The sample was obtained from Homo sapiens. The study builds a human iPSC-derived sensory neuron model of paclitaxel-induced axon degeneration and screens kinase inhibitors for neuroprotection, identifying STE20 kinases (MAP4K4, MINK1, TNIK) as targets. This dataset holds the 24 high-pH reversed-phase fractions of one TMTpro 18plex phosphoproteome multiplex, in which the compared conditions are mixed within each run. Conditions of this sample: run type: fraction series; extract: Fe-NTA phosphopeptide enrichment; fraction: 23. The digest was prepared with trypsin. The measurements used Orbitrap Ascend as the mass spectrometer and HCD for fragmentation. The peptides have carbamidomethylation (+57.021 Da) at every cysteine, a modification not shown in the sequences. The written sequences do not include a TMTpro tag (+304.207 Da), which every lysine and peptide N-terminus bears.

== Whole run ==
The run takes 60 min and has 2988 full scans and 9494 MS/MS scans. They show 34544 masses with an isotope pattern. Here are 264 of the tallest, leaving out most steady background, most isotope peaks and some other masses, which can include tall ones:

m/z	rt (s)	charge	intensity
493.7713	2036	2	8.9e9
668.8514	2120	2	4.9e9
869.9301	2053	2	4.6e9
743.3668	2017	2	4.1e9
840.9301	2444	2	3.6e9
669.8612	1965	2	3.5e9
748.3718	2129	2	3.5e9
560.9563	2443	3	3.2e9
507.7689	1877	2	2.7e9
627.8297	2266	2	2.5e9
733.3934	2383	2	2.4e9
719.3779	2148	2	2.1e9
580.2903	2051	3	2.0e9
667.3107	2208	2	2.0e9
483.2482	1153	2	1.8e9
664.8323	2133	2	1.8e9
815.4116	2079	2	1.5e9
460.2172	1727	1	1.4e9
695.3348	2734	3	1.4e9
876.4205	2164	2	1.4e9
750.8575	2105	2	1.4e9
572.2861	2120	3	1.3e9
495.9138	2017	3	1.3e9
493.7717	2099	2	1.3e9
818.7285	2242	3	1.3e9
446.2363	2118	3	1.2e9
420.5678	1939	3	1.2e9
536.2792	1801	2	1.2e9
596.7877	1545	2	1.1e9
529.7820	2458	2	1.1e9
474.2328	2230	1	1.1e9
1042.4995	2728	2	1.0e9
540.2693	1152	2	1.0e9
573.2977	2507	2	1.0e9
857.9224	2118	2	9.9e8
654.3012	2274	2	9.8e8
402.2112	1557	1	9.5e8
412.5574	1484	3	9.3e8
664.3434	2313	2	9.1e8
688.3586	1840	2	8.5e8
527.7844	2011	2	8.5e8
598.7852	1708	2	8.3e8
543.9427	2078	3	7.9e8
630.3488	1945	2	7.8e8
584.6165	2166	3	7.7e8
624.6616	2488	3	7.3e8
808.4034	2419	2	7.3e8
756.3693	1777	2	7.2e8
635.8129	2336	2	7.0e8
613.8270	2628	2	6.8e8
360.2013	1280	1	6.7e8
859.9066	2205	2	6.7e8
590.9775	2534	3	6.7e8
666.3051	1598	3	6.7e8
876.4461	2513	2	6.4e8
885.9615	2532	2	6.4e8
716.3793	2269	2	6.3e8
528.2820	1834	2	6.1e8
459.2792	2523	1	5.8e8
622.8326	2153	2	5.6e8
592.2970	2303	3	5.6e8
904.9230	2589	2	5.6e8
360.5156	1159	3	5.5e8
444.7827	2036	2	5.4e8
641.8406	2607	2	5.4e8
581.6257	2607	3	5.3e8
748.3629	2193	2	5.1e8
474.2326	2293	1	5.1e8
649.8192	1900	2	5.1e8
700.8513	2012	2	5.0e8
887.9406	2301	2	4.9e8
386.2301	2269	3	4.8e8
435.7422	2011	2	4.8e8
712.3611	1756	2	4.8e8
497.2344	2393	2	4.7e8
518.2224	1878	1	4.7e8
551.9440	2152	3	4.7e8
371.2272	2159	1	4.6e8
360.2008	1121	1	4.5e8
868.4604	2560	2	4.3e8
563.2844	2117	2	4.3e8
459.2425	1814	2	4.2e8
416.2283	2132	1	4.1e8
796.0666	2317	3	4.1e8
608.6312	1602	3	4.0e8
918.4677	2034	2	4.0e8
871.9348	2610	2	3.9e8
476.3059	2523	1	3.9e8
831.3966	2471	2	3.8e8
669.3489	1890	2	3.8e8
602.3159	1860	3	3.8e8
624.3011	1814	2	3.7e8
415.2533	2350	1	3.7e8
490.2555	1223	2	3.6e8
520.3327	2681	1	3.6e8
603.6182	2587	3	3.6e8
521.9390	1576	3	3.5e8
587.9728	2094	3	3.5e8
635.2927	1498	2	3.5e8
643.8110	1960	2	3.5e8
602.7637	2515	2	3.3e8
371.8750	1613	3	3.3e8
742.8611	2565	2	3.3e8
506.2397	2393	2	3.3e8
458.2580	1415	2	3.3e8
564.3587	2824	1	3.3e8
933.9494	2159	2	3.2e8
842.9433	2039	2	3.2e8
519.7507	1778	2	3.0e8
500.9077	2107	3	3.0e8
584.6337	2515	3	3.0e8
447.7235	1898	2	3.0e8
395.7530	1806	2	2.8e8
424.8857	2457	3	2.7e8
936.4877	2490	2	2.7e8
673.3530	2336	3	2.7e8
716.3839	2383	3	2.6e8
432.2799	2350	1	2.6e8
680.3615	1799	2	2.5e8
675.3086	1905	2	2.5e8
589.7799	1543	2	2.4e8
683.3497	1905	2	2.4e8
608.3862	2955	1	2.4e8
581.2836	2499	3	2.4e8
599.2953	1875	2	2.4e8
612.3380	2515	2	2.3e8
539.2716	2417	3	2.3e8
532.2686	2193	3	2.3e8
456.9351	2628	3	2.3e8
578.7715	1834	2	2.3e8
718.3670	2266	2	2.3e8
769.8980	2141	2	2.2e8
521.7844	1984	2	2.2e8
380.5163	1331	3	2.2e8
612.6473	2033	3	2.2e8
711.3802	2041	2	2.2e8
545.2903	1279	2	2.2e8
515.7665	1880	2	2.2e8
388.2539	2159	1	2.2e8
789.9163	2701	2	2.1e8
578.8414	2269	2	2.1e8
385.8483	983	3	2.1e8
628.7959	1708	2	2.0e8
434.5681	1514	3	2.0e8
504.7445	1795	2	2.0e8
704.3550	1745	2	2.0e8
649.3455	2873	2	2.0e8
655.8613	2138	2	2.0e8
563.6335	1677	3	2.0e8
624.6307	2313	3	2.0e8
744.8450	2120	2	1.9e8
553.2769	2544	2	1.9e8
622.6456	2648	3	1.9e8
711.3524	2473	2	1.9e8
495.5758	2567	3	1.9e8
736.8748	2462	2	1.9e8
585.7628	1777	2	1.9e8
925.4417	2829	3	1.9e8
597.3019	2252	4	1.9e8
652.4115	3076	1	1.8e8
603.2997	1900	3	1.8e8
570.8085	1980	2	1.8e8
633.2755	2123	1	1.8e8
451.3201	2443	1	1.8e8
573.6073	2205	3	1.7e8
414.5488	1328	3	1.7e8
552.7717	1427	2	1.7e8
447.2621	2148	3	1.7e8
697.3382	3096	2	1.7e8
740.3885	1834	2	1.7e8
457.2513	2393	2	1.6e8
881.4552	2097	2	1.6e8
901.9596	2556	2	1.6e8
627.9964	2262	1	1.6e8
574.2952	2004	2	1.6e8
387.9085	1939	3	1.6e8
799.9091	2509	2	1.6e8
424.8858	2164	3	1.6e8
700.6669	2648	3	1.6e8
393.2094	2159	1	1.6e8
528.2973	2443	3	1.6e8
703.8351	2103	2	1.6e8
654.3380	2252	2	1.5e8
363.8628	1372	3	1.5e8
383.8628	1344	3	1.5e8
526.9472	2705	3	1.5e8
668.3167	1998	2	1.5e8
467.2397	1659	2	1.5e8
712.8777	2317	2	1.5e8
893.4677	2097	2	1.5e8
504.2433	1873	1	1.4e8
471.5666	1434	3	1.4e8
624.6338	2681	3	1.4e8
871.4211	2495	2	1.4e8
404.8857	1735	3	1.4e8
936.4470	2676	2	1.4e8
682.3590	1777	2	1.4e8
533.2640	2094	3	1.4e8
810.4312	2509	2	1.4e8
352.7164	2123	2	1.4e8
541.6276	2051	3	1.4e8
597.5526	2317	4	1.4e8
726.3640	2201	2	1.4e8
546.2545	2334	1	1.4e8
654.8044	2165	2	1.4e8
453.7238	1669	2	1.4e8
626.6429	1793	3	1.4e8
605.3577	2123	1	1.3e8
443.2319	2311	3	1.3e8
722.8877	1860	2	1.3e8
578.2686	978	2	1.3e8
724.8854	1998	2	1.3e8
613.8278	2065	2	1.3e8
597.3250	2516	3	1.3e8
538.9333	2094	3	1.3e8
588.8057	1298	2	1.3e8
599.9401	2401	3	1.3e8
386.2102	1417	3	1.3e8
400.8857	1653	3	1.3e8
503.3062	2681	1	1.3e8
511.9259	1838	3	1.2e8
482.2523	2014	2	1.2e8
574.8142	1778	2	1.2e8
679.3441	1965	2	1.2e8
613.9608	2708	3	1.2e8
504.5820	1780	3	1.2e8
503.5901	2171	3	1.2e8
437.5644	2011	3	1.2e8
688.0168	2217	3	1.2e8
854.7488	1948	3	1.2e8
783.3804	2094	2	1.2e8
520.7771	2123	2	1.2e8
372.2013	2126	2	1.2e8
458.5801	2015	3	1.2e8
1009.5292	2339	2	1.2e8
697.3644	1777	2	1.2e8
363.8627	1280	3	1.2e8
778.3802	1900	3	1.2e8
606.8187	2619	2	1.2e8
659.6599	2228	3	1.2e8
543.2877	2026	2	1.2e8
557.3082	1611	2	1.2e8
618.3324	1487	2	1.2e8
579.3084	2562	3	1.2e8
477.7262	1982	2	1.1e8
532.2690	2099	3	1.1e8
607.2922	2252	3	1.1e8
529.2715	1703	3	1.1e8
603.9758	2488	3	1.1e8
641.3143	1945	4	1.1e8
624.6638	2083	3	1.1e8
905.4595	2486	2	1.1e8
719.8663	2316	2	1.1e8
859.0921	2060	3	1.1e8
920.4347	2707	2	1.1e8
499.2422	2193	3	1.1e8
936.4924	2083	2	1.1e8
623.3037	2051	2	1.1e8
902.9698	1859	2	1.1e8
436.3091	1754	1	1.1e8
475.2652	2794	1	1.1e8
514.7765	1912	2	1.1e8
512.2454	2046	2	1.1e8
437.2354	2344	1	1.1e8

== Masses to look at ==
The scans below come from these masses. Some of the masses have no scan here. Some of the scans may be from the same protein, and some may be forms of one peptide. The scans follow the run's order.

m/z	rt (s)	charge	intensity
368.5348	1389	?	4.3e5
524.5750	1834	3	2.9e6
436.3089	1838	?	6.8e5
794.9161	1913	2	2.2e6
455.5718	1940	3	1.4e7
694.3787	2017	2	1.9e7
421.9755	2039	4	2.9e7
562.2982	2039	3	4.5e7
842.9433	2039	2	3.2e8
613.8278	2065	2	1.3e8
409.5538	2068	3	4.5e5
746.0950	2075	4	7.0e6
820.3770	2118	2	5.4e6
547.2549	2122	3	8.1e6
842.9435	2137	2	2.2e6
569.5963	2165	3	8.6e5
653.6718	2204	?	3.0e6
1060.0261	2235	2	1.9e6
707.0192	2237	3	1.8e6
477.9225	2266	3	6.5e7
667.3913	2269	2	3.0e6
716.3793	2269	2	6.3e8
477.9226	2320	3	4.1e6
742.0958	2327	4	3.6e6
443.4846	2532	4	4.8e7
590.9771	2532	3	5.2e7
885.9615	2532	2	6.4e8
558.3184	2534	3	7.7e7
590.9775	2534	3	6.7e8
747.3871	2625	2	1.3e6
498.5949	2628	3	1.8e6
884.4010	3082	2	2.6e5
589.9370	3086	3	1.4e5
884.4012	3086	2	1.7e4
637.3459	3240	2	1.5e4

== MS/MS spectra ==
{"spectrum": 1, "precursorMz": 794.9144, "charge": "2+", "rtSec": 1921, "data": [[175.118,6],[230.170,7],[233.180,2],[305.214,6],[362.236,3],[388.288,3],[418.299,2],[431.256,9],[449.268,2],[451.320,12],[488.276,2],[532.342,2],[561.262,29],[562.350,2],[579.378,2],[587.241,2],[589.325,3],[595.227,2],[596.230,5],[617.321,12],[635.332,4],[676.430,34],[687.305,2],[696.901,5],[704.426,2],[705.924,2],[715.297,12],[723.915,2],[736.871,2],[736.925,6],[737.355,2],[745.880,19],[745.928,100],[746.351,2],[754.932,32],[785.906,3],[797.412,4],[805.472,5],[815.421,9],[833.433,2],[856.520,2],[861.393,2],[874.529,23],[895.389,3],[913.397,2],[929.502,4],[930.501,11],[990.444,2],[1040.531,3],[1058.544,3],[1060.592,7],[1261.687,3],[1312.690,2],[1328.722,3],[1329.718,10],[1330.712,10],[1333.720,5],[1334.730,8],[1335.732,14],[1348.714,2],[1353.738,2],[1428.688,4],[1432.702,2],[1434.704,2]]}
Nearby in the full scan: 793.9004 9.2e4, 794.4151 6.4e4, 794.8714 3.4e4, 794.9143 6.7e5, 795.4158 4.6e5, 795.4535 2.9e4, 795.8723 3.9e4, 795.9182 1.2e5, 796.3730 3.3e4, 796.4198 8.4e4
Peak labels: y(1) +K (451.320) | y(2) +Q (579.378) | y(3) +P (676.430) | y(5) +PT (874.529) | y(7) +GE (1060.592) | b(1) +G (362.236) | b(4) +S(+79.97)GE (715.297) | b(6) +PT (913.397) | y(2)-NH3 (562.350) | y(5)-H2O (856.520) | b(2)-H3PO4 (431.256) | b(3)-H3PO4 (488.276) | b(4)-H3PO4 (617.321) | b(6)-H3PO4 (815.421) | b(6)-H2O (895.389) | b(8)-H3PO4 (1040.531) | a(4) (687.305) | prec-H3PO4++ (745.928) | prec-H2O++ (785.906) | intact tag (305.214)
Best candidate: GS(+79.97)GEPTPQK 99%

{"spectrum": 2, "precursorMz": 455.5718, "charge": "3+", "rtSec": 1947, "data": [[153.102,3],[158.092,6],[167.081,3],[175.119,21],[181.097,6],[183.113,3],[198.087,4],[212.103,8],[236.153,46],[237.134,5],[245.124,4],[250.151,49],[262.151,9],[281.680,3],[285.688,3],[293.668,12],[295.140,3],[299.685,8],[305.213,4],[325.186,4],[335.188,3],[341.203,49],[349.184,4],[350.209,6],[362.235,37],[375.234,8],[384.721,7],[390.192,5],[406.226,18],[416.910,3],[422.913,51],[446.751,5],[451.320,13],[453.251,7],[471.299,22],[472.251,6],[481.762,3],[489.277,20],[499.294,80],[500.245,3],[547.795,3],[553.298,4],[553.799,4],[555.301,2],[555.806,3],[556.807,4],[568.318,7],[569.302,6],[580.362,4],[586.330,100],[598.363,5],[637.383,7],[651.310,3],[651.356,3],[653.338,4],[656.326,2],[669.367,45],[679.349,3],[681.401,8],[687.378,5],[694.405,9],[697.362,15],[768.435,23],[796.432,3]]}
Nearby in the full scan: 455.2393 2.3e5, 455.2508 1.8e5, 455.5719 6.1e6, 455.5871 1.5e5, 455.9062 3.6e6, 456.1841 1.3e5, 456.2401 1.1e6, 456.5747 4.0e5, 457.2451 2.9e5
Peak labels: y(1) +R (175.119) | y(2) +S (262.151) | y(3) +L (375.234) | y(4) +N (489.277) | y(5) +P (586.330) | y(5)++ (293.668) | b(1) +G (362.235) | b(2) +H (499.294) | b(2)++ (250.151) | b(3) +V (598.363) | b(3)++ (299.685) | b(4)++ +T(+79.97) (390.192) | y(1)-NH3 (158.092) | y(2)-NH3 (245.124) | y(4)-NH3 (472.251) | y(5)-H2O (568.318) | y(5)-NH3 (569.302) | y(6)-H3PO4 (669.367) | y(6)-H3PO4++ (335.188) | y(7)-H3PO4 (768.435) | y(7)-H3PO4++ (384.721) | y(8)-H3PO4++ (453.251) | b(4)-H3PO4 (681.401) | b(4)-H3PO4++ (341.203) | b(6)-H3PO4++ (446.751) | a(2) (471.299) | prec-H3PO4+++ (422.913) | int(PN) (212.103) | int(HV) (237.134) | int(PNL) (325.186) | intact tag (305.213)
Best candidate: GHVT(+79.97)PNLSR 99%

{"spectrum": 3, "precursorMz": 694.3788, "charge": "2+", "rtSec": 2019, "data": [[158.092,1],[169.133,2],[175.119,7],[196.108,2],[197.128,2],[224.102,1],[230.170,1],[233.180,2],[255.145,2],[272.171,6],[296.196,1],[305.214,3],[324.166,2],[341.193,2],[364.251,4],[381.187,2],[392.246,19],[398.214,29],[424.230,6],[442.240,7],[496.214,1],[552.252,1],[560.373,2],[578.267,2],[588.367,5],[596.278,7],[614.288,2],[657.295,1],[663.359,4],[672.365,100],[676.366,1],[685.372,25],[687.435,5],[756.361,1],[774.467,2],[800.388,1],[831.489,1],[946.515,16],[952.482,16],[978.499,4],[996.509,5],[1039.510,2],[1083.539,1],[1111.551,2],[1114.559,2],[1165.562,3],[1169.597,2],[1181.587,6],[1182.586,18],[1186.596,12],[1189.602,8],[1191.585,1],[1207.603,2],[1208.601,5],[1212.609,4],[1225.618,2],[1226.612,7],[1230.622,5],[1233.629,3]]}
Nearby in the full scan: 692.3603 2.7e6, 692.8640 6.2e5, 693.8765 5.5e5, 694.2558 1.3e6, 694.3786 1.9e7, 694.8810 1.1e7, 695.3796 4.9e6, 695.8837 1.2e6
Peak labels: y(1) +R (175.119) | y(2) +P (272.171) | y(3) +S(-18.01) (341.193) | y(4) +T (442.240) | y(6) +GD (614.288) | y(8) +VS (800.388) | y(10) +PV (996.509) | b(1) +S (392.246) | b(3) +PV (588.367) | b(4) +V (687.435) | b(5) +S (774.467) | b(6) +G (831.489) | b(7) +D (946.515) | y(1)-NH3 (158.092) | y(2)-NH3 (255.145) | y(3)-NH3 (324.166) | y(4)-H2O (424.230) | y(6)-H2O (596.278) | y(10)-H2O (978.499) | a(1) (364.251) | a(3) (560.373) | prec-H2O++ (685.372) | int(PVV) (296.196) | intact tag (305.214)
Best candidate: SPVVSGDTS(-18.01)PR 90%

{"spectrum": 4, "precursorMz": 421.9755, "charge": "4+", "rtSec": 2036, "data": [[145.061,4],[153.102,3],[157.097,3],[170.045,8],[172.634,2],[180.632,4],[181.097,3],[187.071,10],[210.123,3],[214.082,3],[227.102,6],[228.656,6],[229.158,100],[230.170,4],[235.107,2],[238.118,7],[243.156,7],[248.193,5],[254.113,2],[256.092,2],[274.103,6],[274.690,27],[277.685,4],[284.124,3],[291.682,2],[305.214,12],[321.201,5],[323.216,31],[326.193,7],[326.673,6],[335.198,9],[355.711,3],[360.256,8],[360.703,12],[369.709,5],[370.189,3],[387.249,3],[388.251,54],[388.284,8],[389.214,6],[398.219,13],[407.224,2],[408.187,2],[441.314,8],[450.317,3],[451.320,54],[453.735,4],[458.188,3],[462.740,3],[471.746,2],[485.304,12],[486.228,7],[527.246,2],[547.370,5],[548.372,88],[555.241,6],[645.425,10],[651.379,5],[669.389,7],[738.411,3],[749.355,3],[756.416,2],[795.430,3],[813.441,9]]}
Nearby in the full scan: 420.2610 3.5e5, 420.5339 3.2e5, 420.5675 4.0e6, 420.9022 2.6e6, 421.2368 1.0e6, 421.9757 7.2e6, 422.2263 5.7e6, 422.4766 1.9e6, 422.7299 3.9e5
Peak labels: y(1) +K (451.320) | y(2) +P (548.372) | y(2)++ (274.690) | y(3) +P (645.425) | y(3)++ (323.216) | b(1) +T(+79.97) (486.228) | b(2)-H3PO4 (485.304) | b(4)-H3PO4 (669.389) | b(4)-H2O (749.355) | b(5)-H3PO4 (756.416) | b(6)-H3PO4 (813.441) | int(SGE-H2O) (256.092) | int(SGE) (274.103) | int(GEP) (284.124) | int(PSSGE) (458.188) | int(PPSSGE) (555.241) | intact tag (305.214)
Best candidate: T(+79.97)PPSSGEPPK 99%

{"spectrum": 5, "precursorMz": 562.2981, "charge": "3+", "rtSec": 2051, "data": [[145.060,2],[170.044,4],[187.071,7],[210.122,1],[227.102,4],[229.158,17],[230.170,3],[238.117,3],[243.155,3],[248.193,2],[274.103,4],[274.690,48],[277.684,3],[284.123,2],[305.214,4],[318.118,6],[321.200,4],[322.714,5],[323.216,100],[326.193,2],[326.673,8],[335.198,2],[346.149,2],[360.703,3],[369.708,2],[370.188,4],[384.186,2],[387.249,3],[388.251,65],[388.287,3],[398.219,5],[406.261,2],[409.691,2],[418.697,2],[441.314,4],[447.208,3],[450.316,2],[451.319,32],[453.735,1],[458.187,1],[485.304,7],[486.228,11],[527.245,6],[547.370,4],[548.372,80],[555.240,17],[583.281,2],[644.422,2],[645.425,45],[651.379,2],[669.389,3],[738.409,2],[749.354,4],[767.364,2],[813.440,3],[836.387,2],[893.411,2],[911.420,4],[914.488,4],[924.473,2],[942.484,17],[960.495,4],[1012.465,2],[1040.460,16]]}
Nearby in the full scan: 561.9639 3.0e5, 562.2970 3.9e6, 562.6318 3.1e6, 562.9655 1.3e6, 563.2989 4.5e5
The same neutral mass as scan 4, in a different charge state and at about the same time. The peaks in common include scan 4's b(1), y(1), y(2), y(2)++, y(3) and y(3)++.
Peak labels: y(1) +K (451.319) | y(2) +P (548.372) | y(2)++ (274.690) | y(3) +P (645.425) | y(3)++ (323.216) | b(1) +T(+79.97) (486.228) | b(2) +P (583.281) | b(4) +PS (767.364) | b(6) +SG (911.420) | b(7) +E (1040.460) | b(2)-H3PO4 (485.304) | b(4)-H3PO4 (669.389) | b(4)-H2O (749.354) | b(5)-H2O (836.387) | b(6)-H3PO4 (813.440) | b(6)-H2O (893.411) | b(7)-H3PO4 (942.484) | a(7) (1012.465) | int(SG) (145.060) | int(GE) (187.071) | int(EP) (227.102) | int(SGE) (274.103) | int(GEP) (284.123) | int(PSSGE) (458.187) | int(PPSSGE) (555.240) | intact tag (305.214)
Best candidate: T(+79.97)PPSSGEPPK 99%

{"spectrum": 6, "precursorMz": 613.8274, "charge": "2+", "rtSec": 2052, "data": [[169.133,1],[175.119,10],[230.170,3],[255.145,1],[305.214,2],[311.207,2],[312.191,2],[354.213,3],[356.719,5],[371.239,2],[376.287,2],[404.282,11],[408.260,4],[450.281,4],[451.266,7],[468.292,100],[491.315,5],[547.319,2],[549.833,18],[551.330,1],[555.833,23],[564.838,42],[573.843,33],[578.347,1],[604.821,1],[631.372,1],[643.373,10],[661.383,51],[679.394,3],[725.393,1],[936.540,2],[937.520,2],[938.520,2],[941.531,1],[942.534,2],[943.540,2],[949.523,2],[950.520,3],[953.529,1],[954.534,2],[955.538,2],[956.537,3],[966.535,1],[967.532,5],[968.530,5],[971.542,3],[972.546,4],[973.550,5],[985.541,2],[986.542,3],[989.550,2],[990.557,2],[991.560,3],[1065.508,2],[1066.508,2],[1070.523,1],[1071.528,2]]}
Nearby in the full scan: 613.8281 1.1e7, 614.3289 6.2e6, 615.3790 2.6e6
Peak labels: y(1) +R (175.119) | y(3) +PV (371.239) | y(4) +P (468.292) | b(1) +V (404.282) | b(2) +S (491.315) | b(3) +S (578.347) | y(3)-NH3 (354.213) | y(4)-H2O (450.281) | y(4)-NH3 (451.266) | y(5)-H3PO4 (551.330) | y(7)-H3PO4 (725.393) | b(4)-H3PO4 (661.383) | a(1) (376.287) | prec-H3PO4++ (564.838) | prec-H2O++ (604.821) | intact tag (305.214)
Best candidate: VSST(+79.97)PPVR 99%

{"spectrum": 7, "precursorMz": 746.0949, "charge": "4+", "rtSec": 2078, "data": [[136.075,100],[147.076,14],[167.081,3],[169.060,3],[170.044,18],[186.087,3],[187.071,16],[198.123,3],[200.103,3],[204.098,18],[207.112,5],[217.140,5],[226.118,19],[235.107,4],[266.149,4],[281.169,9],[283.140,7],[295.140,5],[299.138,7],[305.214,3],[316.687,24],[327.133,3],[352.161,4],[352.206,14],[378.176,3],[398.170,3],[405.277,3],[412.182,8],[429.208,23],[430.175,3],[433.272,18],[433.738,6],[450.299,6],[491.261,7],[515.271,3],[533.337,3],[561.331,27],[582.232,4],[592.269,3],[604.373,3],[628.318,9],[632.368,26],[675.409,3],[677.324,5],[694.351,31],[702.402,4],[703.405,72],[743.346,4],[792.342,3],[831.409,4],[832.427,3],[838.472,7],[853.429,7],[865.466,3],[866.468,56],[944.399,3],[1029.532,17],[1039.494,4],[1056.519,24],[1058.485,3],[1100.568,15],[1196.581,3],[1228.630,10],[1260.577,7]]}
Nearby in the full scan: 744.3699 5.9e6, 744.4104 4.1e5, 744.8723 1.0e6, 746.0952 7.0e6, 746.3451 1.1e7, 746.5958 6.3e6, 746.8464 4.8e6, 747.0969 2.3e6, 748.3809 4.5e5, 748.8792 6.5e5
Peak labels: y(1) +Q (147.076) | y(2) +G (204.098) | y(4) +PQ (429.208) | y(7) +PPA (694.351) | y(8) +H (831.409) | y(10) +PQ (1056.519) | y(12) +GM(+15.99) (1260.577) | y(14)++ +PQ (743.346) | b(1) +Q (433.272) | b(2) +Q (561.331) | b(3) +A (632.368) | b(4) +A (703.405) | b(5) +Y (866.468) | b(6) +Y (1029.532) | b(7) +A (1100.568) | b(8) +Q (1228.630) | y(2)-H2O (186.087) | y(2)-NH3 (187.071) | y(4)-NH3 (412.182) | y(7)-NH3 (677.324) | y(10)-NH3 (1039.494) | y(12)-CH4SO (1196.581) | a(1) (405.277) | a(2) (533.337) | a(3) (604.373) | a(4) (675.409) | a(5) (838.472) | int(PQ-CO) (198.123) | int(QA) (200.103) | int(AY-CO) (207.112) | int(PQ) (226.118) | int(AY) (235.107) | int(PPA) (266.149) | int(PQG) (283.140) | int(YY-CO) (299.138) | int(YY) (327.133) | int(AYY) (398.170) | int(PQGM(+15.99)) (430.175) | int(PPAPQ) (491.261) | int(PQHPPA) (628.318) | imm. Y (136.075) | intact tag (305.214)
Best candidate: QQAAYYAQTS(+79.97)PQGM(+15.99)PQHPPAPQGQ 90%; QQAAYYAQT(+79.97)SPQGM(+15.99)PQHPPAPQGQ 5%
The fragments leave the site open.

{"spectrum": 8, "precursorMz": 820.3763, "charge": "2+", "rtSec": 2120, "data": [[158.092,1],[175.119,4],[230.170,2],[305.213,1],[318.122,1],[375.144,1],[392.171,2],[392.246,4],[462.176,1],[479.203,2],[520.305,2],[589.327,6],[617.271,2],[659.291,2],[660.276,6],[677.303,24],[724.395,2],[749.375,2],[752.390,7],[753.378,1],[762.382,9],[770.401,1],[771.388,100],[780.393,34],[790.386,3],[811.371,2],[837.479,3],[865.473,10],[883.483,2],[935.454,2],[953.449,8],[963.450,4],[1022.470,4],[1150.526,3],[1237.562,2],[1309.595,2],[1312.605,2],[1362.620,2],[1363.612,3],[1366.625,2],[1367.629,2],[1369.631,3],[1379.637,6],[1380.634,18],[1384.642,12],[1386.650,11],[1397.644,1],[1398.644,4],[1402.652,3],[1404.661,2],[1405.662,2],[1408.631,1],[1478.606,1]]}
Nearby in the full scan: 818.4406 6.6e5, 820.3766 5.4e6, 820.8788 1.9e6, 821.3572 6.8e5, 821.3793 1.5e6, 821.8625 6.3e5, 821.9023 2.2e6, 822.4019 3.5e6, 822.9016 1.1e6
Peak labels: y(1) +R (175.119) | y(3) +GC (392.171) | y(4) +S (479.203) | y(6) +PT (677.303) | y(7) +I (790.386) | y(8) +Y (953.449) | b(1) +S (392.246) | b(2) +Q (520.305) | b(5) +S(+79.97)YI (963.450) | y(1)-NH3 (158.092) | y(2)-NH3 (318.122) | y(3)-NH3 (375.144) | y(4)-NH3 (462.176) | y(6)-H2O (659.291) | y(6)-NH3 (660.276) | y(9)-H3PO4 (1022.470) | y(10)-H3PO4 (1150.526) | b(3)-H3PO4 (589.327) | b(4)-H3PO4 (752.390) | b(5)-H3PO4 (865.473) | a(5) (935.454) | prec-H3PO4++ (771.388) | prec-H2O++ (811.371) | intact tag (305.213)
Best candidate: SQS(+79.97)YIPTSGCR 99%

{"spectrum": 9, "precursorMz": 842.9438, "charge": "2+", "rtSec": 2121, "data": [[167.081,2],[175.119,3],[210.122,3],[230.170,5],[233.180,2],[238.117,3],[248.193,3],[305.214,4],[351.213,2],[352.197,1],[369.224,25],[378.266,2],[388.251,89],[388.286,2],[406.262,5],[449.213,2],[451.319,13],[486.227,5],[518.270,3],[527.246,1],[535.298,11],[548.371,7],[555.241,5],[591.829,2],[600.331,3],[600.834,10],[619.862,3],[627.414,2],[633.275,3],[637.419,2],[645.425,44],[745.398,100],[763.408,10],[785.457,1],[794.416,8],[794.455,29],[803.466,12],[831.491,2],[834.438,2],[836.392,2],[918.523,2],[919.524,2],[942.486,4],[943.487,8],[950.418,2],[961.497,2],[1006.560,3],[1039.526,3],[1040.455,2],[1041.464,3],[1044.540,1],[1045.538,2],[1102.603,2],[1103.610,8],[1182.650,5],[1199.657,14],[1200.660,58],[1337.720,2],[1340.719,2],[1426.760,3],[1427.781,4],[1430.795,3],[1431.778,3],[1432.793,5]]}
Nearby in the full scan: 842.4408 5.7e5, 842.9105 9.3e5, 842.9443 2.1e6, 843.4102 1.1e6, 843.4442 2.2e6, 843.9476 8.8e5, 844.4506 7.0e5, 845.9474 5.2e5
Same neutral mass as scan 4, in a different charge state. Recurring here: scan 4's b(1), y(1), y(2) and y(3).
Peak labels: y(1) +K (451.319) | y(2) +P (548.371) | y(3) +P (645.425) | y(5) +GE (831.491) | y(6) +S (918.523) | y(8) +PS (1102.603) | y(9) +P (1199.657) | y(9)++ (600.331) | b(1) +T(+79.97) (486.227) | b(7) (1040.455) | y(3)-H2O (627.414) | b(5)-H2O (836.392) | b(7)-H3PO4 (942.486) | b(8)-H3PO4 (1039.526) | intact tag (305.214) | y(6) 13C (919.524)
Best candidate: T(+79.97)PPSSGEPPK 99%

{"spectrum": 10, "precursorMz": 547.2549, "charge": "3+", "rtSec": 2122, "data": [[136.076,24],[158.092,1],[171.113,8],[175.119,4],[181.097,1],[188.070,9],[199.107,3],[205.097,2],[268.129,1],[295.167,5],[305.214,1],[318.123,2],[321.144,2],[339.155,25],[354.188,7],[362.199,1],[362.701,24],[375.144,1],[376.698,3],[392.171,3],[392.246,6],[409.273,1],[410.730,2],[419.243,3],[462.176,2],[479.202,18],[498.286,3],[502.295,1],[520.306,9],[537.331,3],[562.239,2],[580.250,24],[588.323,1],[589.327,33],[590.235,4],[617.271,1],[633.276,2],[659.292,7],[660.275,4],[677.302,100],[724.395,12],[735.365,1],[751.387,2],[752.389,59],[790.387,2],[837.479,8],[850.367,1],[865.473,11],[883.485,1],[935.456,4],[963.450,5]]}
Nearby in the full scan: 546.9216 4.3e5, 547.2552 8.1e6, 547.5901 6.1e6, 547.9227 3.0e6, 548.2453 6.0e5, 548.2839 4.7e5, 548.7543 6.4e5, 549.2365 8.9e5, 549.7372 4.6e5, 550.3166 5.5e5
The same neutral mass as scan 8, in a different charge state and at about the same time. The peaks in common include scan 8's b(1), b(2), b(5), y(1), y(3), y(4), y(6) and y(7).
Peak labels: y(1) +R (175.119) | y(3) +GC (392.171) | y(4) +S (479.202) | y(5) +T (580.250) | y(6) +P (677.302) | y(6)++ (339.155) | y(7) +I (790.387) | b(1) +S (392.246) | b(2) +Q (520.306) | b(4) +S(+79.97)Y (850.367) | b(5) +I (963.450) | y(1)-NH3 (158.092) | y(2)-NH3 (318.123) | y(3)-NH3 (375.144) | y(4)-NH3 (462.176) | y(5)-H2O (562.239) | y(6)-H2O (659.292) | y(6)-NH3 (660.275) | b(2)-H2O (502.295) | b(3)-H3PO4 (589.327) | b(4)-H3PO4 (752.389) | b(5)-H3PO4 (865.473) | a(5) (935.456) | int(PT-CO) (171.113) | int(PT-H2O) (181.097) | int(PT) (199.107) | imm. Y (136.076) | intact tag (305.214)
Best candidate: SQS(+79.97)YIPTSGCR 99%

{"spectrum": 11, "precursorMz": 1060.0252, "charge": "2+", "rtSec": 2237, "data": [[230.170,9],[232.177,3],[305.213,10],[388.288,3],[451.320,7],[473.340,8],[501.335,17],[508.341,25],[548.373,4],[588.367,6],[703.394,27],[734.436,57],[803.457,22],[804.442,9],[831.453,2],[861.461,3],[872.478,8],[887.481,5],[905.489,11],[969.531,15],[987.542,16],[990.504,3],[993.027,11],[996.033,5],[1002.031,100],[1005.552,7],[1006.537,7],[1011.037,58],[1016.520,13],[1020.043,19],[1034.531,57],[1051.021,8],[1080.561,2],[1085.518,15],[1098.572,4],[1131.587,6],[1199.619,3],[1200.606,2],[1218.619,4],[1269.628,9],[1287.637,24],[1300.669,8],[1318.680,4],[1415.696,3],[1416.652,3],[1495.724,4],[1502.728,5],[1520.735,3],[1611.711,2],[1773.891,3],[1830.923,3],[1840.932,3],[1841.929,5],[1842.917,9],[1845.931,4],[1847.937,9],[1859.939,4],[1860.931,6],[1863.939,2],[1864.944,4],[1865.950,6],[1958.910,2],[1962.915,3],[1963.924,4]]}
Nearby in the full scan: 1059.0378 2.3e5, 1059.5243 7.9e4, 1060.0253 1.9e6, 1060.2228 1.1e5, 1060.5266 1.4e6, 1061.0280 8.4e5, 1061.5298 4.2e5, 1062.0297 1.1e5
Peak labels: y(1) +K (451.320) | y(2) +G (508.341) | y(4) +PE (734.436) | y(7) +PSS(+79.97) (1085.518) | y(10) +TTE (1416.652) | b(2) +PV (501.335) | b(3) +S (588.367) | b(4) +D (703.394) | b(5) +T (804.442) | b(6) +T (905.489) | b(7) +E (1034.531) | b(8) +P (1131.587) | b(9) +S (1218.619) | b(12) +S(+79.97)PE (1611.711) | y(5)-H3PO4 (803.457) | y(7)-H3PO4 (987.542) | y(10)-H3PO4 (1318.680) | y(12)-H3PO4 (1520.735) | b(6)-H2O (887.481) | b(7)-H2O (1016.520) | b(9)-H2O (1200.606) | b(10)-H3PO4 (1287.637) | a(2) (473.340) | a(7) (1006.537) | prec-H3PO4++ (1011.037) | prec-H2O++ (1051.021) | intact tag (305.213)
Best candidate: PVSDTTEPSS(+79.97)PEGK 99%

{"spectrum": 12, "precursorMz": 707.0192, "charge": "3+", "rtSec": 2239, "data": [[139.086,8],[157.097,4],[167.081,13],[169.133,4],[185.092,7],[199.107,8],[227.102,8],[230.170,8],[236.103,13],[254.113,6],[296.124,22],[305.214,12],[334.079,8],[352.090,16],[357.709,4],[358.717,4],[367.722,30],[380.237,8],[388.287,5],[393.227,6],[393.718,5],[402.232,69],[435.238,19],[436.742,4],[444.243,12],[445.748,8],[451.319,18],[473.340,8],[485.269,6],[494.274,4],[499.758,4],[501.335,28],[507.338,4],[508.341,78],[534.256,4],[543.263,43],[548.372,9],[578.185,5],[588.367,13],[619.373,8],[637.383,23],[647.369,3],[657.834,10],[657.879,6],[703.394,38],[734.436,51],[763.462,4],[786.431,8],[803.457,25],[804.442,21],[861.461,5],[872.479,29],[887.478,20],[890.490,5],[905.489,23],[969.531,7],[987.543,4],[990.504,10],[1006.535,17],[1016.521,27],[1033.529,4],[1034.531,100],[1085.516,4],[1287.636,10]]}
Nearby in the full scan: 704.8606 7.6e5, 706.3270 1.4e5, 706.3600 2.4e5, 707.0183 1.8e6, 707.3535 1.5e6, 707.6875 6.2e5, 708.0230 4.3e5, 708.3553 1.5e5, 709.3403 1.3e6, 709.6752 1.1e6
The same neutral mass as scan 11, in a different charge state and at about the same time. Recurring here: scan 11's b(4), b(5), b(6), b(7), y(1), y(2), y(4) and y(7).
Peak labels: y(1) +K (451.319) | y(2) +G (508.341) | y(3) +E (637.383) | y(4) +P (734.436) | y(4)++ (367.722) | y(7) +PSS(+79.97) (1085.516) | y(7)++ (543.263) | b(2) +PV (501.335) | b(3) +S (588.367) | b(4) +D (703.394) | b(5) +T (804.442) | b(6) +T (905.489) | b(7) +E (1034.531) | y(3)-H2O (619.373) | y(4)-H2O++ (358.717) | y(5)-H3PO4 (803.457) | y(5)-H3PO4++ (402.232) | y(6)-H3PO4 (890.490) | y(6)-H3PO4++ (445.748) | y(7)-H3PO4 (987.543) | y(7)-H3PO4++ (494.274) | y(7)-H2O++ (534.256) | b(5)-H2O (786.431) | b(6)-H2O (887.478) | b(7)-H2O (1016.521) | b(10)-H3PO4 (1287.636) | a(2) (473.340) | a(7) (1006.535) | int(PS-CO) (157.097) | int(PS-H2O) (167.081) | int(PS) (185.092) | int(EP-CO) (199.107) | int(EP) (227.102) | int(PSS(+79.97)-H2O) (334.079) | int(PSS(+79.97)) (352.090) | int(PSS(+79.97)PE) (578.185) | intact tag (305.214)
Best candidate: PVSDTTEPSS(+79.97)PEGK 95%

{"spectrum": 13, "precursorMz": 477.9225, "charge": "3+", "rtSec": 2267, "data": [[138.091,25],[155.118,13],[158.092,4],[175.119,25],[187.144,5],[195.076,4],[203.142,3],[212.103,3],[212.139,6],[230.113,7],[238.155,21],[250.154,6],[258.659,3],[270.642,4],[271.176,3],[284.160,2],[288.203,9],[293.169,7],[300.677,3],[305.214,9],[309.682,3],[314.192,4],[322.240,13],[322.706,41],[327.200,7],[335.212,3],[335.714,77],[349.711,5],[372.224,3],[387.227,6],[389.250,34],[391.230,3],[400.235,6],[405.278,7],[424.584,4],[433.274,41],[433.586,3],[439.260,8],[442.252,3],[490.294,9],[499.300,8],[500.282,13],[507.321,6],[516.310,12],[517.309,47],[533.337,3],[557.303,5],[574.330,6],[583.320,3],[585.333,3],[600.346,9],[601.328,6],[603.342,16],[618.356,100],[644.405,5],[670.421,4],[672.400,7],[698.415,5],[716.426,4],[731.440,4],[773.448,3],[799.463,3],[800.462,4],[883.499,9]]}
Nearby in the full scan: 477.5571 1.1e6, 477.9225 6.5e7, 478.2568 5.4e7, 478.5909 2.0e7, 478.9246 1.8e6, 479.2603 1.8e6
Peak labels: y(1) +R (175.119) | y(2) +I (288.203) | y(3) +T (389.250) | y(4) +Q (517.309) | y(5) +T (618.356) | y(5)++ (309.682) | y(6) +I (731.440) | b(1) +Q (433.274) | y(1)-NH3 (158.092) | y(2)-NH3 (271.176) | y(3)-NH3 (372.224) | y(4)-H2O (499.300) | y(4)-NH3 (500.282) | y(4)-H2O++ (250.154) | y(5)-H2O (600.346) | y(5)-NH3 (601.328) | y(5)-H2O++ (300.677) | y(7)-H2O (800.462) | b(2)-H3PO4 (516.310) | b(3)-H3PO4 (603.342) | b(4)-H3PO4 (716.426) | a(1) (405.278) | int(TQ-H2O) (212.103) | int(TQ) (230.113) | intact tag (305.214)
Best candidate: QT(+79.97)SITQTIR 70%; QTS(+79.97)ITQTIR 25%
The fragments leave the site open.

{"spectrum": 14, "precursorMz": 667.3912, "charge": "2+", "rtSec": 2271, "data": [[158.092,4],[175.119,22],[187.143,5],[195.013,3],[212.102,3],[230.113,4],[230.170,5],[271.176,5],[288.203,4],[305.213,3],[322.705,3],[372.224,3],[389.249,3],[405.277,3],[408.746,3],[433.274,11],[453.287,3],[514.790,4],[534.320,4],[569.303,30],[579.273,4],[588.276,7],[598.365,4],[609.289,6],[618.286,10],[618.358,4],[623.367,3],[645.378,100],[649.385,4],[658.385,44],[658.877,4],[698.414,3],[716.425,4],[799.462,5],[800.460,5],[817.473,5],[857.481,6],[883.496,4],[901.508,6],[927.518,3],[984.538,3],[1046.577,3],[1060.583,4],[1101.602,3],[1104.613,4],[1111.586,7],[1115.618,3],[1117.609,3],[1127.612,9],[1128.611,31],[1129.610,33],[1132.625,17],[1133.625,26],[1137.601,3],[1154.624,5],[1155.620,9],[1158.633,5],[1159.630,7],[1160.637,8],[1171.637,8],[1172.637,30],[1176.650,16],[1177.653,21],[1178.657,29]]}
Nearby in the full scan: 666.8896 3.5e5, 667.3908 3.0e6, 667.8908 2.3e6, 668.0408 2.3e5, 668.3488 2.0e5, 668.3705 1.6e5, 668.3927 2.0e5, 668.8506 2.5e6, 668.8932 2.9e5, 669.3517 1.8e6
Peak labels: y(1) +R (175.119) | y(2) +I (288.203) | y(3) +T (389.249) | y(5) +TQ (618.358) | y(7) +S(-18.01)I (800.460) | y(8) +T (901.508) | b(1) +Q (433.274) | b(2) +T (534.320) | b(4) +S(-18.01)I (716.425) | b(5) +T (817.473) | b(7) +QT (1046.577) | y(1)-NH3 (158.092) | y(2)-NH3 (271.176) | y(3)-NH3 (372.224) | y(8)-H2O (883.496) | b(4)-H2O (698.414) | b(5)-H2O (799.462) | b(6)-H2O (927.518) | a(1) (405.277) | prec-H2O++ (658.385) | prec-NH3++ (658.877) | intact tag (305.213)
Best candidate: QTS(-18.01)ITQTIR 85%

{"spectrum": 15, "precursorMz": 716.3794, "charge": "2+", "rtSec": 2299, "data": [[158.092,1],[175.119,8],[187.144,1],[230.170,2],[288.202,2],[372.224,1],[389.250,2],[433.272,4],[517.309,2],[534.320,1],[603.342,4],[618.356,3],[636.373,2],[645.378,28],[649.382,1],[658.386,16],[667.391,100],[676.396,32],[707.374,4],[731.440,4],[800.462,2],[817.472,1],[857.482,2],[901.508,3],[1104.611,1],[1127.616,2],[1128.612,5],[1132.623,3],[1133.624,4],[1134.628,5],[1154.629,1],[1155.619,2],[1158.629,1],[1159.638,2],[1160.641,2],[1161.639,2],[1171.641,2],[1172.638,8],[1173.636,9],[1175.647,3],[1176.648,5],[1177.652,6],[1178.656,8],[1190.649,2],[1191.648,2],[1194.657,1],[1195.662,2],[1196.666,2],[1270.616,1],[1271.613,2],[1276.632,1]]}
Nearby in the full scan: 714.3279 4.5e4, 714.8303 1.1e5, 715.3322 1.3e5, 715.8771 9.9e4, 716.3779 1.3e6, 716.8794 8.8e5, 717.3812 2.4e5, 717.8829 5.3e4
Relative to scan 14, the neutral mass is about 97.98 Da heavier. The peaks in common include scan 14's b(1), b(2), y(1), y(2), y(3) and y(5).
Peak labels: y(1) +R (175.119) | y(2) +I (288.202) | y(3) +T (389.250) | y(4) +Q (517.309) | y(5) +T (618.356) | y(6) +I (731.440) | b(1) +Q (433.272) | b(2) +T (534.320) | y(1)-NH3 (158.092) | y(3)-NH3 (372.224) | y(7)-H3PO4 (800.462) | y(8)-H3PO4 (901.508) | b(3)-H3PO4 (603.342) | b(5)-H3PO4 (817.472) | prec-H3PO4++ (667.391) | prec-H2O++ (707.374)
Best candidate: QTS(+79.97)ITQTIR 99%

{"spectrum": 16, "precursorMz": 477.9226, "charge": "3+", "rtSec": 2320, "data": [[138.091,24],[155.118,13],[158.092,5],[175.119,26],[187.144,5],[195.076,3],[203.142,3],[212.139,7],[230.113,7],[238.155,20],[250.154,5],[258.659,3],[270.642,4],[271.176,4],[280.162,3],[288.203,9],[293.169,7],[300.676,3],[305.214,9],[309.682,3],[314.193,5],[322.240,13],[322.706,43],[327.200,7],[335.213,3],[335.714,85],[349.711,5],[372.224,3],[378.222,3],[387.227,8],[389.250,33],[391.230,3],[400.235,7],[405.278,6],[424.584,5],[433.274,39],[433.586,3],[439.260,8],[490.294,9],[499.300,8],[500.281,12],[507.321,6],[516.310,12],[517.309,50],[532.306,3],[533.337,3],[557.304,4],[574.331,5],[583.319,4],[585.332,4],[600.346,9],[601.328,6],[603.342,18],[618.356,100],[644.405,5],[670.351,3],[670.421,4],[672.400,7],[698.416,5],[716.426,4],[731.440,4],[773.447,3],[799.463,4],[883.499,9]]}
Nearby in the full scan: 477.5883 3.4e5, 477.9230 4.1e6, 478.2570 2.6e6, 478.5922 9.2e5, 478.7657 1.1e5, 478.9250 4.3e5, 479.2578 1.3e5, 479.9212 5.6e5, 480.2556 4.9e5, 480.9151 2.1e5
Same neutral mass as scan 15, at another charge and at about the same time. A modification may sit on another residue here, which would move the fragments between the two sites. Shared peaks include that scan's b(1), y(1), y(2), y(3), y(4), y(5) and y(6).
Peak labels: y(1) +R (175.119) | y(2) +I (288.203) | y(3) +T (389.250) | y(4) +Q (517.309) | y(5) +T (618.356) | y(5)++ (309.682) | y(6) +I (731.440) | b(1) +Q (433.274) | y(1)-NH3 (158.092) | y(2)-NH3 (271.176) | y(3)-NH3 (372.224) | y(4)-H2O (499.300) | y(4)-NH3 (500.281) | y(4)-H2O++ (250.154) | y(5)-H2O (600.346) | y(5)-NH3 (601.328) | y(5)-H2O++ (300.676) | b(2)-H3PO4 (516.310) | b(3)-H3PO4 (603.342) | b(4)-H3PO4 (716.426) | a(1) (405.278) | int(TQ) (230.113) | intact tag (305.214)
Best candidate: QT(+79.97)SITQTIR 80%; QTS(+79.97)ITQTIR 20%
The fragments leave the site open.

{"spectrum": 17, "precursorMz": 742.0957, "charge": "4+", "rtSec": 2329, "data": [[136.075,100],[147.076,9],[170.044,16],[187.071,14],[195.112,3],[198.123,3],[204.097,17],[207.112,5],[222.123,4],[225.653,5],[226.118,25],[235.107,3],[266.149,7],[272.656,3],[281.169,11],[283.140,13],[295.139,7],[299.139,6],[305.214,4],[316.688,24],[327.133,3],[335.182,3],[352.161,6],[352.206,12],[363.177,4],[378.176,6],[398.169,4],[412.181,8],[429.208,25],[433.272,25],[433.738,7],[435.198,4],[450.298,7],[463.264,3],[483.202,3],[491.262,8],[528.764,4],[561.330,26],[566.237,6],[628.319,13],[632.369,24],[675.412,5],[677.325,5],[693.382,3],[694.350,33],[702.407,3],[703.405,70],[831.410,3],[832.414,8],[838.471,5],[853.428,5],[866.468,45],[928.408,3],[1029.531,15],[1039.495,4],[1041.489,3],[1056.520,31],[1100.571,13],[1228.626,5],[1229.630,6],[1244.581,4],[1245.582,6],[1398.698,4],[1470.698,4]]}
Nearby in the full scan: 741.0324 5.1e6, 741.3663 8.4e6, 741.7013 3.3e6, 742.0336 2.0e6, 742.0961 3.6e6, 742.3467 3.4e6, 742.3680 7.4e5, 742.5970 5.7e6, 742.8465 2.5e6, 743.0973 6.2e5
Against scan 7, the neutral mass is about 16.00 Da lighter. The peaks in common include scan 7's b(7), b(8), y(1), y(2), y(4), y(7), y(8) and y(10). Moved by the same mass: scan 7's y(12) to 1244.581.
Peak labels: y(1) +Q (147.076) | y(2) +G (204.097) | y(4) +PQ (429.208) | y(7) +PPA (694.350) | y(8) +H (831.410) | y(10) +PQ (1056.520) | y(10)++ (528.764) | y(12) +GM (1244.581) | b(1) +Q (433.272) | b(2) +Q (561.330) | b(3) +A (632.369) | b(4) +A (703.405) | b(5) +Y (866.468) | b(6) +Y (1029.531) | b(7) +A (1100.571) | b(8) +Q (1228.626) | y(2)-NH3 (187.071) | y(4)-NH3 (412.181) | y(7)-NH3 (677.325) | y(10)-NH3 (1039.495) | b(10)-H3PO4 (1398.698) | a(4) (675.412) | a(5) (838.471) | int(PP) (195.112) | int(PQ-CO) (198.123) | int(AY-CO) (207.112) | int(PQ) (226.118) | int(AY) (235.107) | int(PPA) (266.149) | int(PQG) (283.140) | int(YY-CO) (299.139) | int(YY) (327.133) | int(PQH) (363.177) | int(AYY) (398.169) | int(PPAPQ) (491.262) | int(PQHPPA) (628.319) | imm. Y (136.075) | intact tag (305.214) | b(8) 13C (1229.630) | y(12) 13C (1245.582)
Best candidate: QQAAYYAQTS(+79.97)PQGMPQHPPAPQGQ 90%; QQAAYYAQT(+79.97)SPQGMPQHPPAPQGQ 10%
The fragments leave the site open.

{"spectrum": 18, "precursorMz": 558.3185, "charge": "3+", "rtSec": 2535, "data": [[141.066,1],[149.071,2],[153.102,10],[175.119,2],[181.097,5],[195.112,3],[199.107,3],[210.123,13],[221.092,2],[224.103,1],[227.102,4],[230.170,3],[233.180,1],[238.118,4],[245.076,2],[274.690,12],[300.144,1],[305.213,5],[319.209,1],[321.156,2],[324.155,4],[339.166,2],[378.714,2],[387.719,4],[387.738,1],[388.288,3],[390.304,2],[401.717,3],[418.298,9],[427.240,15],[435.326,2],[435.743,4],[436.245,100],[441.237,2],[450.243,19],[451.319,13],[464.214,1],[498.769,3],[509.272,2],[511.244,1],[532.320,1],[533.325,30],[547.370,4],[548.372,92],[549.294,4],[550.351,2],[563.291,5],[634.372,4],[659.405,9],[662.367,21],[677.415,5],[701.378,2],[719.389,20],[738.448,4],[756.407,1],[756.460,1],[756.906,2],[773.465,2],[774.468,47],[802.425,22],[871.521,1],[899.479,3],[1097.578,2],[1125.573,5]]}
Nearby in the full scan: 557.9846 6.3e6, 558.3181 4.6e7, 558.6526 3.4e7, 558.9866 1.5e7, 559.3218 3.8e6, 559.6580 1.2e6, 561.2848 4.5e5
Peak labels: y(1) +K (451.319) | y(2) +P (548.372) | y(2)++ (274.690) | y(3) +E (677.415) | y(4) +P (774.468) | y(4)++ (387.738) | y(5) +P (871.521) | b(1) +L (418.298) | b(2) +D (533.325) | b(3) +E (662.367) | b(4) +G (719.389) | b(5) +T(-18.01) (802.425) | b(6) +P (899.479) | b(8) +PE (1125.573) | y(3)-H2O (659.405) | y(4)-H2O (756.460) | b(4)-H2O (701.378) | a(1) (390.304) | a(3) (634.372) | a(8) (1097.578) | int(GT(-18.01)) (141.066) | int(T(-18.01)P-CO) (153.102) | int(T(-18.01)P) (181.097) | int(PP) (195.112) | int(PE-CO) (199.107) | int(PE) (227.102) | int(GT(-18.01)P) (238.118) | int(DE) (245.076) | int(PPE) (324.155) | intact tag (305.213)
Best candidate: LDEGT(-18.01)PPEPK 90%

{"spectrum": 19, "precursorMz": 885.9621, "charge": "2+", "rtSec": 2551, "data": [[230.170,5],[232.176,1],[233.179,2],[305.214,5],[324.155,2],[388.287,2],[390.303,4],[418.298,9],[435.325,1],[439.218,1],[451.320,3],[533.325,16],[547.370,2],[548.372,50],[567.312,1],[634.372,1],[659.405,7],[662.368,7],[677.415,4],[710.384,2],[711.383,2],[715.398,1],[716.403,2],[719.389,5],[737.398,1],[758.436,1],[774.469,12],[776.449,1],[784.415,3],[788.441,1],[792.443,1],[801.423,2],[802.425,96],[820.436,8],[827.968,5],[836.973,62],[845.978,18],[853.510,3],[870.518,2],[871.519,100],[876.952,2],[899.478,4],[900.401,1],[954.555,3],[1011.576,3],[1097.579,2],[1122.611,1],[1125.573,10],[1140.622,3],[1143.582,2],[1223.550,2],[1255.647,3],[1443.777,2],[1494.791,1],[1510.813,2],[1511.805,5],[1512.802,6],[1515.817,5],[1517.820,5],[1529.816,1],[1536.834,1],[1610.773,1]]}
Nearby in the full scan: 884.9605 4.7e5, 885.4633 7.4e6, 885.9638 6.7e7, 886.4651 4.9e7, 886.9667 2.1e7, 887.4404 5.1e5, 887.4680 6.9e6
Against scan 18, the neutral mass is about 97.98 Da heavier. The peaks in common include that scan's b(2), b(3), b(4), y(1), y(2), y(3), y(4) and y(5). Moved by the same mass: scan 18's b(5) to 900.401, b(8) to 1223.550.
Peak labels: y(1) +K (451.320) | y(2) +P (548.372) | y(3) +E (677.415) | y(4) +P (774.469) | y(5) +P (871.519) | b(1) +L (418.298) | b(2) +D (533.325) | b(3) +E (662.368) | b(4) +G (719.389) | b(5) +T(+79.97) (900.401) | b(8) +PPE (1223.550) | y(3)-H2O (659.405) | y(5)-H2O (853.510) | y(6)-H3PO4 (954.555) | y(7)-H3PO4 (1011.576) | y(8)-H3PO4 (1140.622) | y(9)-H3PO4 (1255.647) | b(5)-H3PO4 (802.425) | b(6)-H3PO4 (899.478) | b(8)-H3PO4 (1125.573) | a(1) (390.303) | a(3) (634.372) | prec-H3PO4++ (836.973) | prec-H2O++ (876.952) | int(PPE) (324.155) | intact tag (305.214)
Best candidate: LDEGT(+79.97)PPEPK 99%

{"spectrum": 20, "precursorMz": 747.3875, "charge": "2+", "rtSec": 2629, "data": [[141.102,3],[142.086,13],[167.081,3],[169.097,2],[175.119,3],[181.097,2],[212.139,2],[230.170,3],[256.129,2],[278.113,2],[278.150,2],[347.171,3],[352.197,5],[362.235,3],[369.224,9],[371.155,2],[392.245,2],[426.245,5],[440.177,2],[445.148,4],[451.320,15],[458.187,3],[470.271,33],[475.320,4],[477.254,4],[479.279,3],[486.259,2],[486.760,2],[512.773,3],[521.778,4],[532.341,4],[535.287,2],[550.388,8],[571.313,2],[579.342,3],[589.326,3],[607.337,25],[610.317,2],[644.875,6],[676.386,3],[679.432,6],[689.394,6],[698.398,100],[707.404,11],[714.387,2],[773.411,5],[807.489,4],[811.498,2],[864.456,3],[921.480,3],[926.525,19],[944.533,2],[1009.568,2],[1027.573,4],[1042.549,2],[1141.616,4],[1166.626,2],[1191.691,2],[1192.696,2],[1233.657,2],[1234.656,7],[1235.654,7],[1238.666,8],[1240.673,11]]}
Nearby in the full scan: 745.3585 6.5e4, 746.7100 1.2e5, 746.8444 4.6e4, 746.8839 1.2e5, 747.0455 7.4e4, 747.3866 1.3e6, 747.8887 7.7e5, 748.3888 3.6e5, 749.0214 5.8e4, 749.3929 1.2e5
Peak labels: y(1) +R (175.119) | y(3) +PP (369.224) | y(4) +T (470.271) | b(1) +G (362.235) | b(2) +L (475.320) | b(3) +G (532.341) | y(3)-NH3 (352.197) | y(8)-H3PO4 (864.456) | y(9)-H3PO4 (921.480) | b(6)-H3PO4 (811.498) | b(7)-H3PO4 (926.525) | b(8)-H3PO4 (1027.573) | prec-H3PO4++ (698.398)
Best candidate: GLGPS(+79.97)IDTPPR 99%

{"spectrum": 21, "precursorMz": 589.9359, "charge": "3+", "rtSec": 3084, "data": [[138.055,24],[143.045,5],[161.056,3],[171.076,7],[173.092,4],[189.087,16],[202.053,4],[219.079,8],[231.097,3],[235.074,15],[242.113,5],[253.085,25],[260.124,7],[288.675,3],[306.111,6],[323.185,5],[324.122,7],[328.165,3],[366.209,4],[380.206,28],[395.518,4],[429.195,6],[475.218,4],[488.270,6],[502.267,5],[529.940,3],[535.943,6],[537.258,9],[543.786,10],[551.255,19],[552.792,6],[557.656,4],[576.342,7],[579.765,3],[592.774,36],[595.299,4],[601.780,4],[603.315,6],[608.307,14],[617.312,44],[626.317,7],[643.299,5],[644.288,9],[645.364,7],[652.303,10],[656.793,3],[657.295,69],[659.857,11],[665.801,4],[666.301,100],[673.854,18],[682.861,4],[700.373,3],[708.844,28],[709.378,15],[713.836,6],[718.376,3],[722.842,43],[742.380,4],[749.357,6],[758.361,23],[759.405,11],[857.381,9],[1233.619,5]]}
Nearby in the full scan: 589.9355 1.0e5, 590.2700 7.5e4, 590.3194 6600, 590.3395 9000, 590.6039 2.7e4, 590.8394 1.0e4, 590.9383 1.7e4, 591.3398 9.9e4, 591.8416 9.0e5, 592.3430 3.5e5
Peak labels: y(2) +M(+15.99)S (253.085) | y(3) +A (324.122) | b(2) +RD (576.342) | b(2)++ (288.675) | b(4) +S(+79.97)N (857.381) | b(4)++ (429.195) | b(6)++ +PF (551.255) | b(7)++ +T (601.780) | b(8)++ +E (666.301) | b(9)++ +I (722.842) | b(10)++ +A (758.361) | y(2)-CH4SO (189.087) | y(2)-H2O (235.074) | y(3)-CH4SO (260.124) | y(3)-H2O (306.111) | b(3)-H3PO4 (645.364) | b(3)-H3PO4++ (323.185) | b(4)-H3PO4 (759.405) | b(4)-H3PO4++ (380.206) | b(6)-H3PO4++ (502.267) | b(7)-H3PO4++ (552.792) | b(7)-H2O++ (592.774) | b(8)-H3PO4 (1233.619) | b(8)-H3PO4++ (617.312) | b(8)-H2O++ (657.295) | b(9)-H3PO4++ (673.854) | b(9)-H2O++ (713.836) | b(10)-H3PO4++ (709.378) | b(10)-H2O++ (749.357) | int(AM(+15.99)) (219.079) | int(TE) (231.097) | int(PFTE) (475.218)
Best candidate: RDS(+79.97)NPFTEIAM(+15.99)S 99%

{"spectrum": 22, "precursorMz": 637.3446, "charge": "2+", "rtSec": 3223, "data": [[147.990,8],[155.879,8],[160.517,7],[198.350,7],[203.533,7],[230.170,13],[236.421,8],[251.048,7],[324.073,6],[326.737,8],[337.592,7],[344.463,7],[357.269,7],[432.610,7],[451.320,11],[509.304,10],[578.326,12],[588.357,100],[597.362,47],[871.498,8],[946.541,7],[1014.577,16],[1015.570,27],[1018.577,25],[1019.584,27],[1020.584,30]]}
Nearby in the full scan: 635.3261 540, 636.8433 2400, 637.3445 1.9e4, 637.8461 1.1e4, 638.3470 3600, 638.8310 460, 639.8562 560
Peak labels: no ion series assigned
Best candidate: unidentified

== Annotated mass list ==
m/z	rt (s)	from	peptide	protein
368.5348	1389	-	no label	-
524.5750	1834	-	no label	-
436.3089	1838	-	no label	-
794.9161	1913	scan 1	GS(+79.97)GEPTPQK	PCNX3
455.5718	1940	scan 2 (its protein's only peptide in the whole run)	GHVT(+79.97)PNLSR	GRAMD1A (rests on one peptide)
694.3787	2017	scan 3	SPVVSGDTS(-18.01)PR	MAPT
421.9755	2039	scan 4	T(+79.97)PPSSGEPPK	MAPT
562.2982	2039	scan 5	T(+79.97)PPSSGEPPK	MAPT
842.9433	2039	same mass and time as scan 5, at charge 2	T(+79.97)PPSSGEPPK	MAPT
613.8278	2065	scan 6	VSST(+79.97)PPVR	PCNX3
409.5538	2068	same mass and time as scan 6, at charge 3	VSST(+79.97)PPVR	PCNX3
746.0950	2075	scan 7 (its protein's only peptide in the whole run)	QQAAYYAQTS(+79.97)PQGM(+15.99)PQHPPAPQGQ (site uncertain)	FUBP1 (rests on one peptide)
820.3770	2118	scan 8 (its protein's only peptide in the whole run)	SQS(+79.97)YIPTSGCR	PLEKHA2 (rests on one peptide)
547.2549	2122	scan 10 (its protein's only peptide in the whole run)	SQS(+79.97)YIPTSGCR	PLEKHA2 (rests on one peptide)
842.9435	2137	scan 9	T(+79.97)PPSSGEPPK	MAPT
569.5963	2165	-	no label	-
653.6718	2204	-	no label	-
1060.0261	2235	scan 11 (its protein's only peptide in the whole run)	PVSDTTEPSS(+79.97)PEGK	PALM2AKAP2 (or a close relative) (rests on one peptide)
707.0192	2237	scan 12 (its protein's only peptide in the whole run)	PVSDTTEPSS(+79.97)PEGK	PALM2AKAP2 (or a close relative) (rests on one peptide)
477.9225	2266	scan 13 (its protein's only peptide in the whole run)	QT(+79.97)SITQTIR (site uncertain)	RHBDF1 (rests on one peptide)
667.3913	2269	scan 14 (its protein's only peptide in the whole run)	QTS(-18.01)ITQTIR	RHBDF1 (rests on one peptide)
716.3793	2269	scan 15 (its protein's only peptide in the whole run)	QTS(+79.97)ITQTIR	RHBDF1 (rests on one peptide)
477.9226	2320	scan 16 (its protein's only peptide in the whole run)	QT(+79.97)SITQTIR (site uncertain)	RHBDF1 (rests on one peptide)
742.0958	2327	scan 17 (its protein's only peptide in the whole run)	QQAAYYAQTS(+79.97)PQGMPQHPPAPQGQ (site uncertain)	FUBP1 (rests on one peptide)
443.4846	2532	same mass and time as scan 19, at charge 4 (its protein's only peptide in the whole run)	LDEGT(+79.97)PPEPK	TLN2 (rests on one peptide)
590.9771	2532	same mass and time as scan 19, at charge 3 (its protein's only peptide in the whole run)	LDEGT(+79.97)PPEPK	TLN2 (rests on one peptide)
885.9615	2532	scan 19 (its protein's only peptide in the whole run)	LDEGT(+79.97)PPEPK	TLN2 (rests on one peptide)
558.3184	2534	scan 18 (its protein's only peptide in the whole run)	LDEGT(-18.01)PPEPK	TLN2 (rests on one peptide)
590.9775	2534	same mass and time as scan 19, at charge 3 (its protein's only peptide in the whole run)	LDEGT(+79.97)PPEPK	TLN2 (rests on one peptide)
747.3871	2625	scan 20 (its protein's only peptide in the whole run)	GLGPS(+79.97)IDTPPR	SRGAP3 (rests on one peptide)
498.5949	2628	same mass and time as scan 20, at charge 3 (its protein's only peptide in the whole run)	GLGPS(+79.97)IDTPPR	SRGAP3 (rests on one peptide)
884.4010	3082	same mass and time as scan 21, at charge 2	RDS(+79.97)NPFTEIAM(+15.99)S	KCNN3
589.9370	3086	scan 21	RDS(+79.97)NPFTEIAM(+15.99)S	KCNN3
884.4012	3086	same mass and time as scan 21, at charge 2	RDS(+79.97)NPFTEIAM(+15.99)S	KCNN3
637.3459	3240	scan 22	no label	-

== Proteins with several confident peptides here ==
- Scans 1 and 6: 2 peptides of Pecanex-like protein 3 (PCNX3, Q9H6A9). These scans cover residues 126-133 and 286-294 of its 2034 residues.
- Scans 3, 4, 5 and 9: 2 peptides of Microtubule-associated protein tau (MAPT, P10636). These scans cover residues 498-507 and 713-723 of its 758 residues.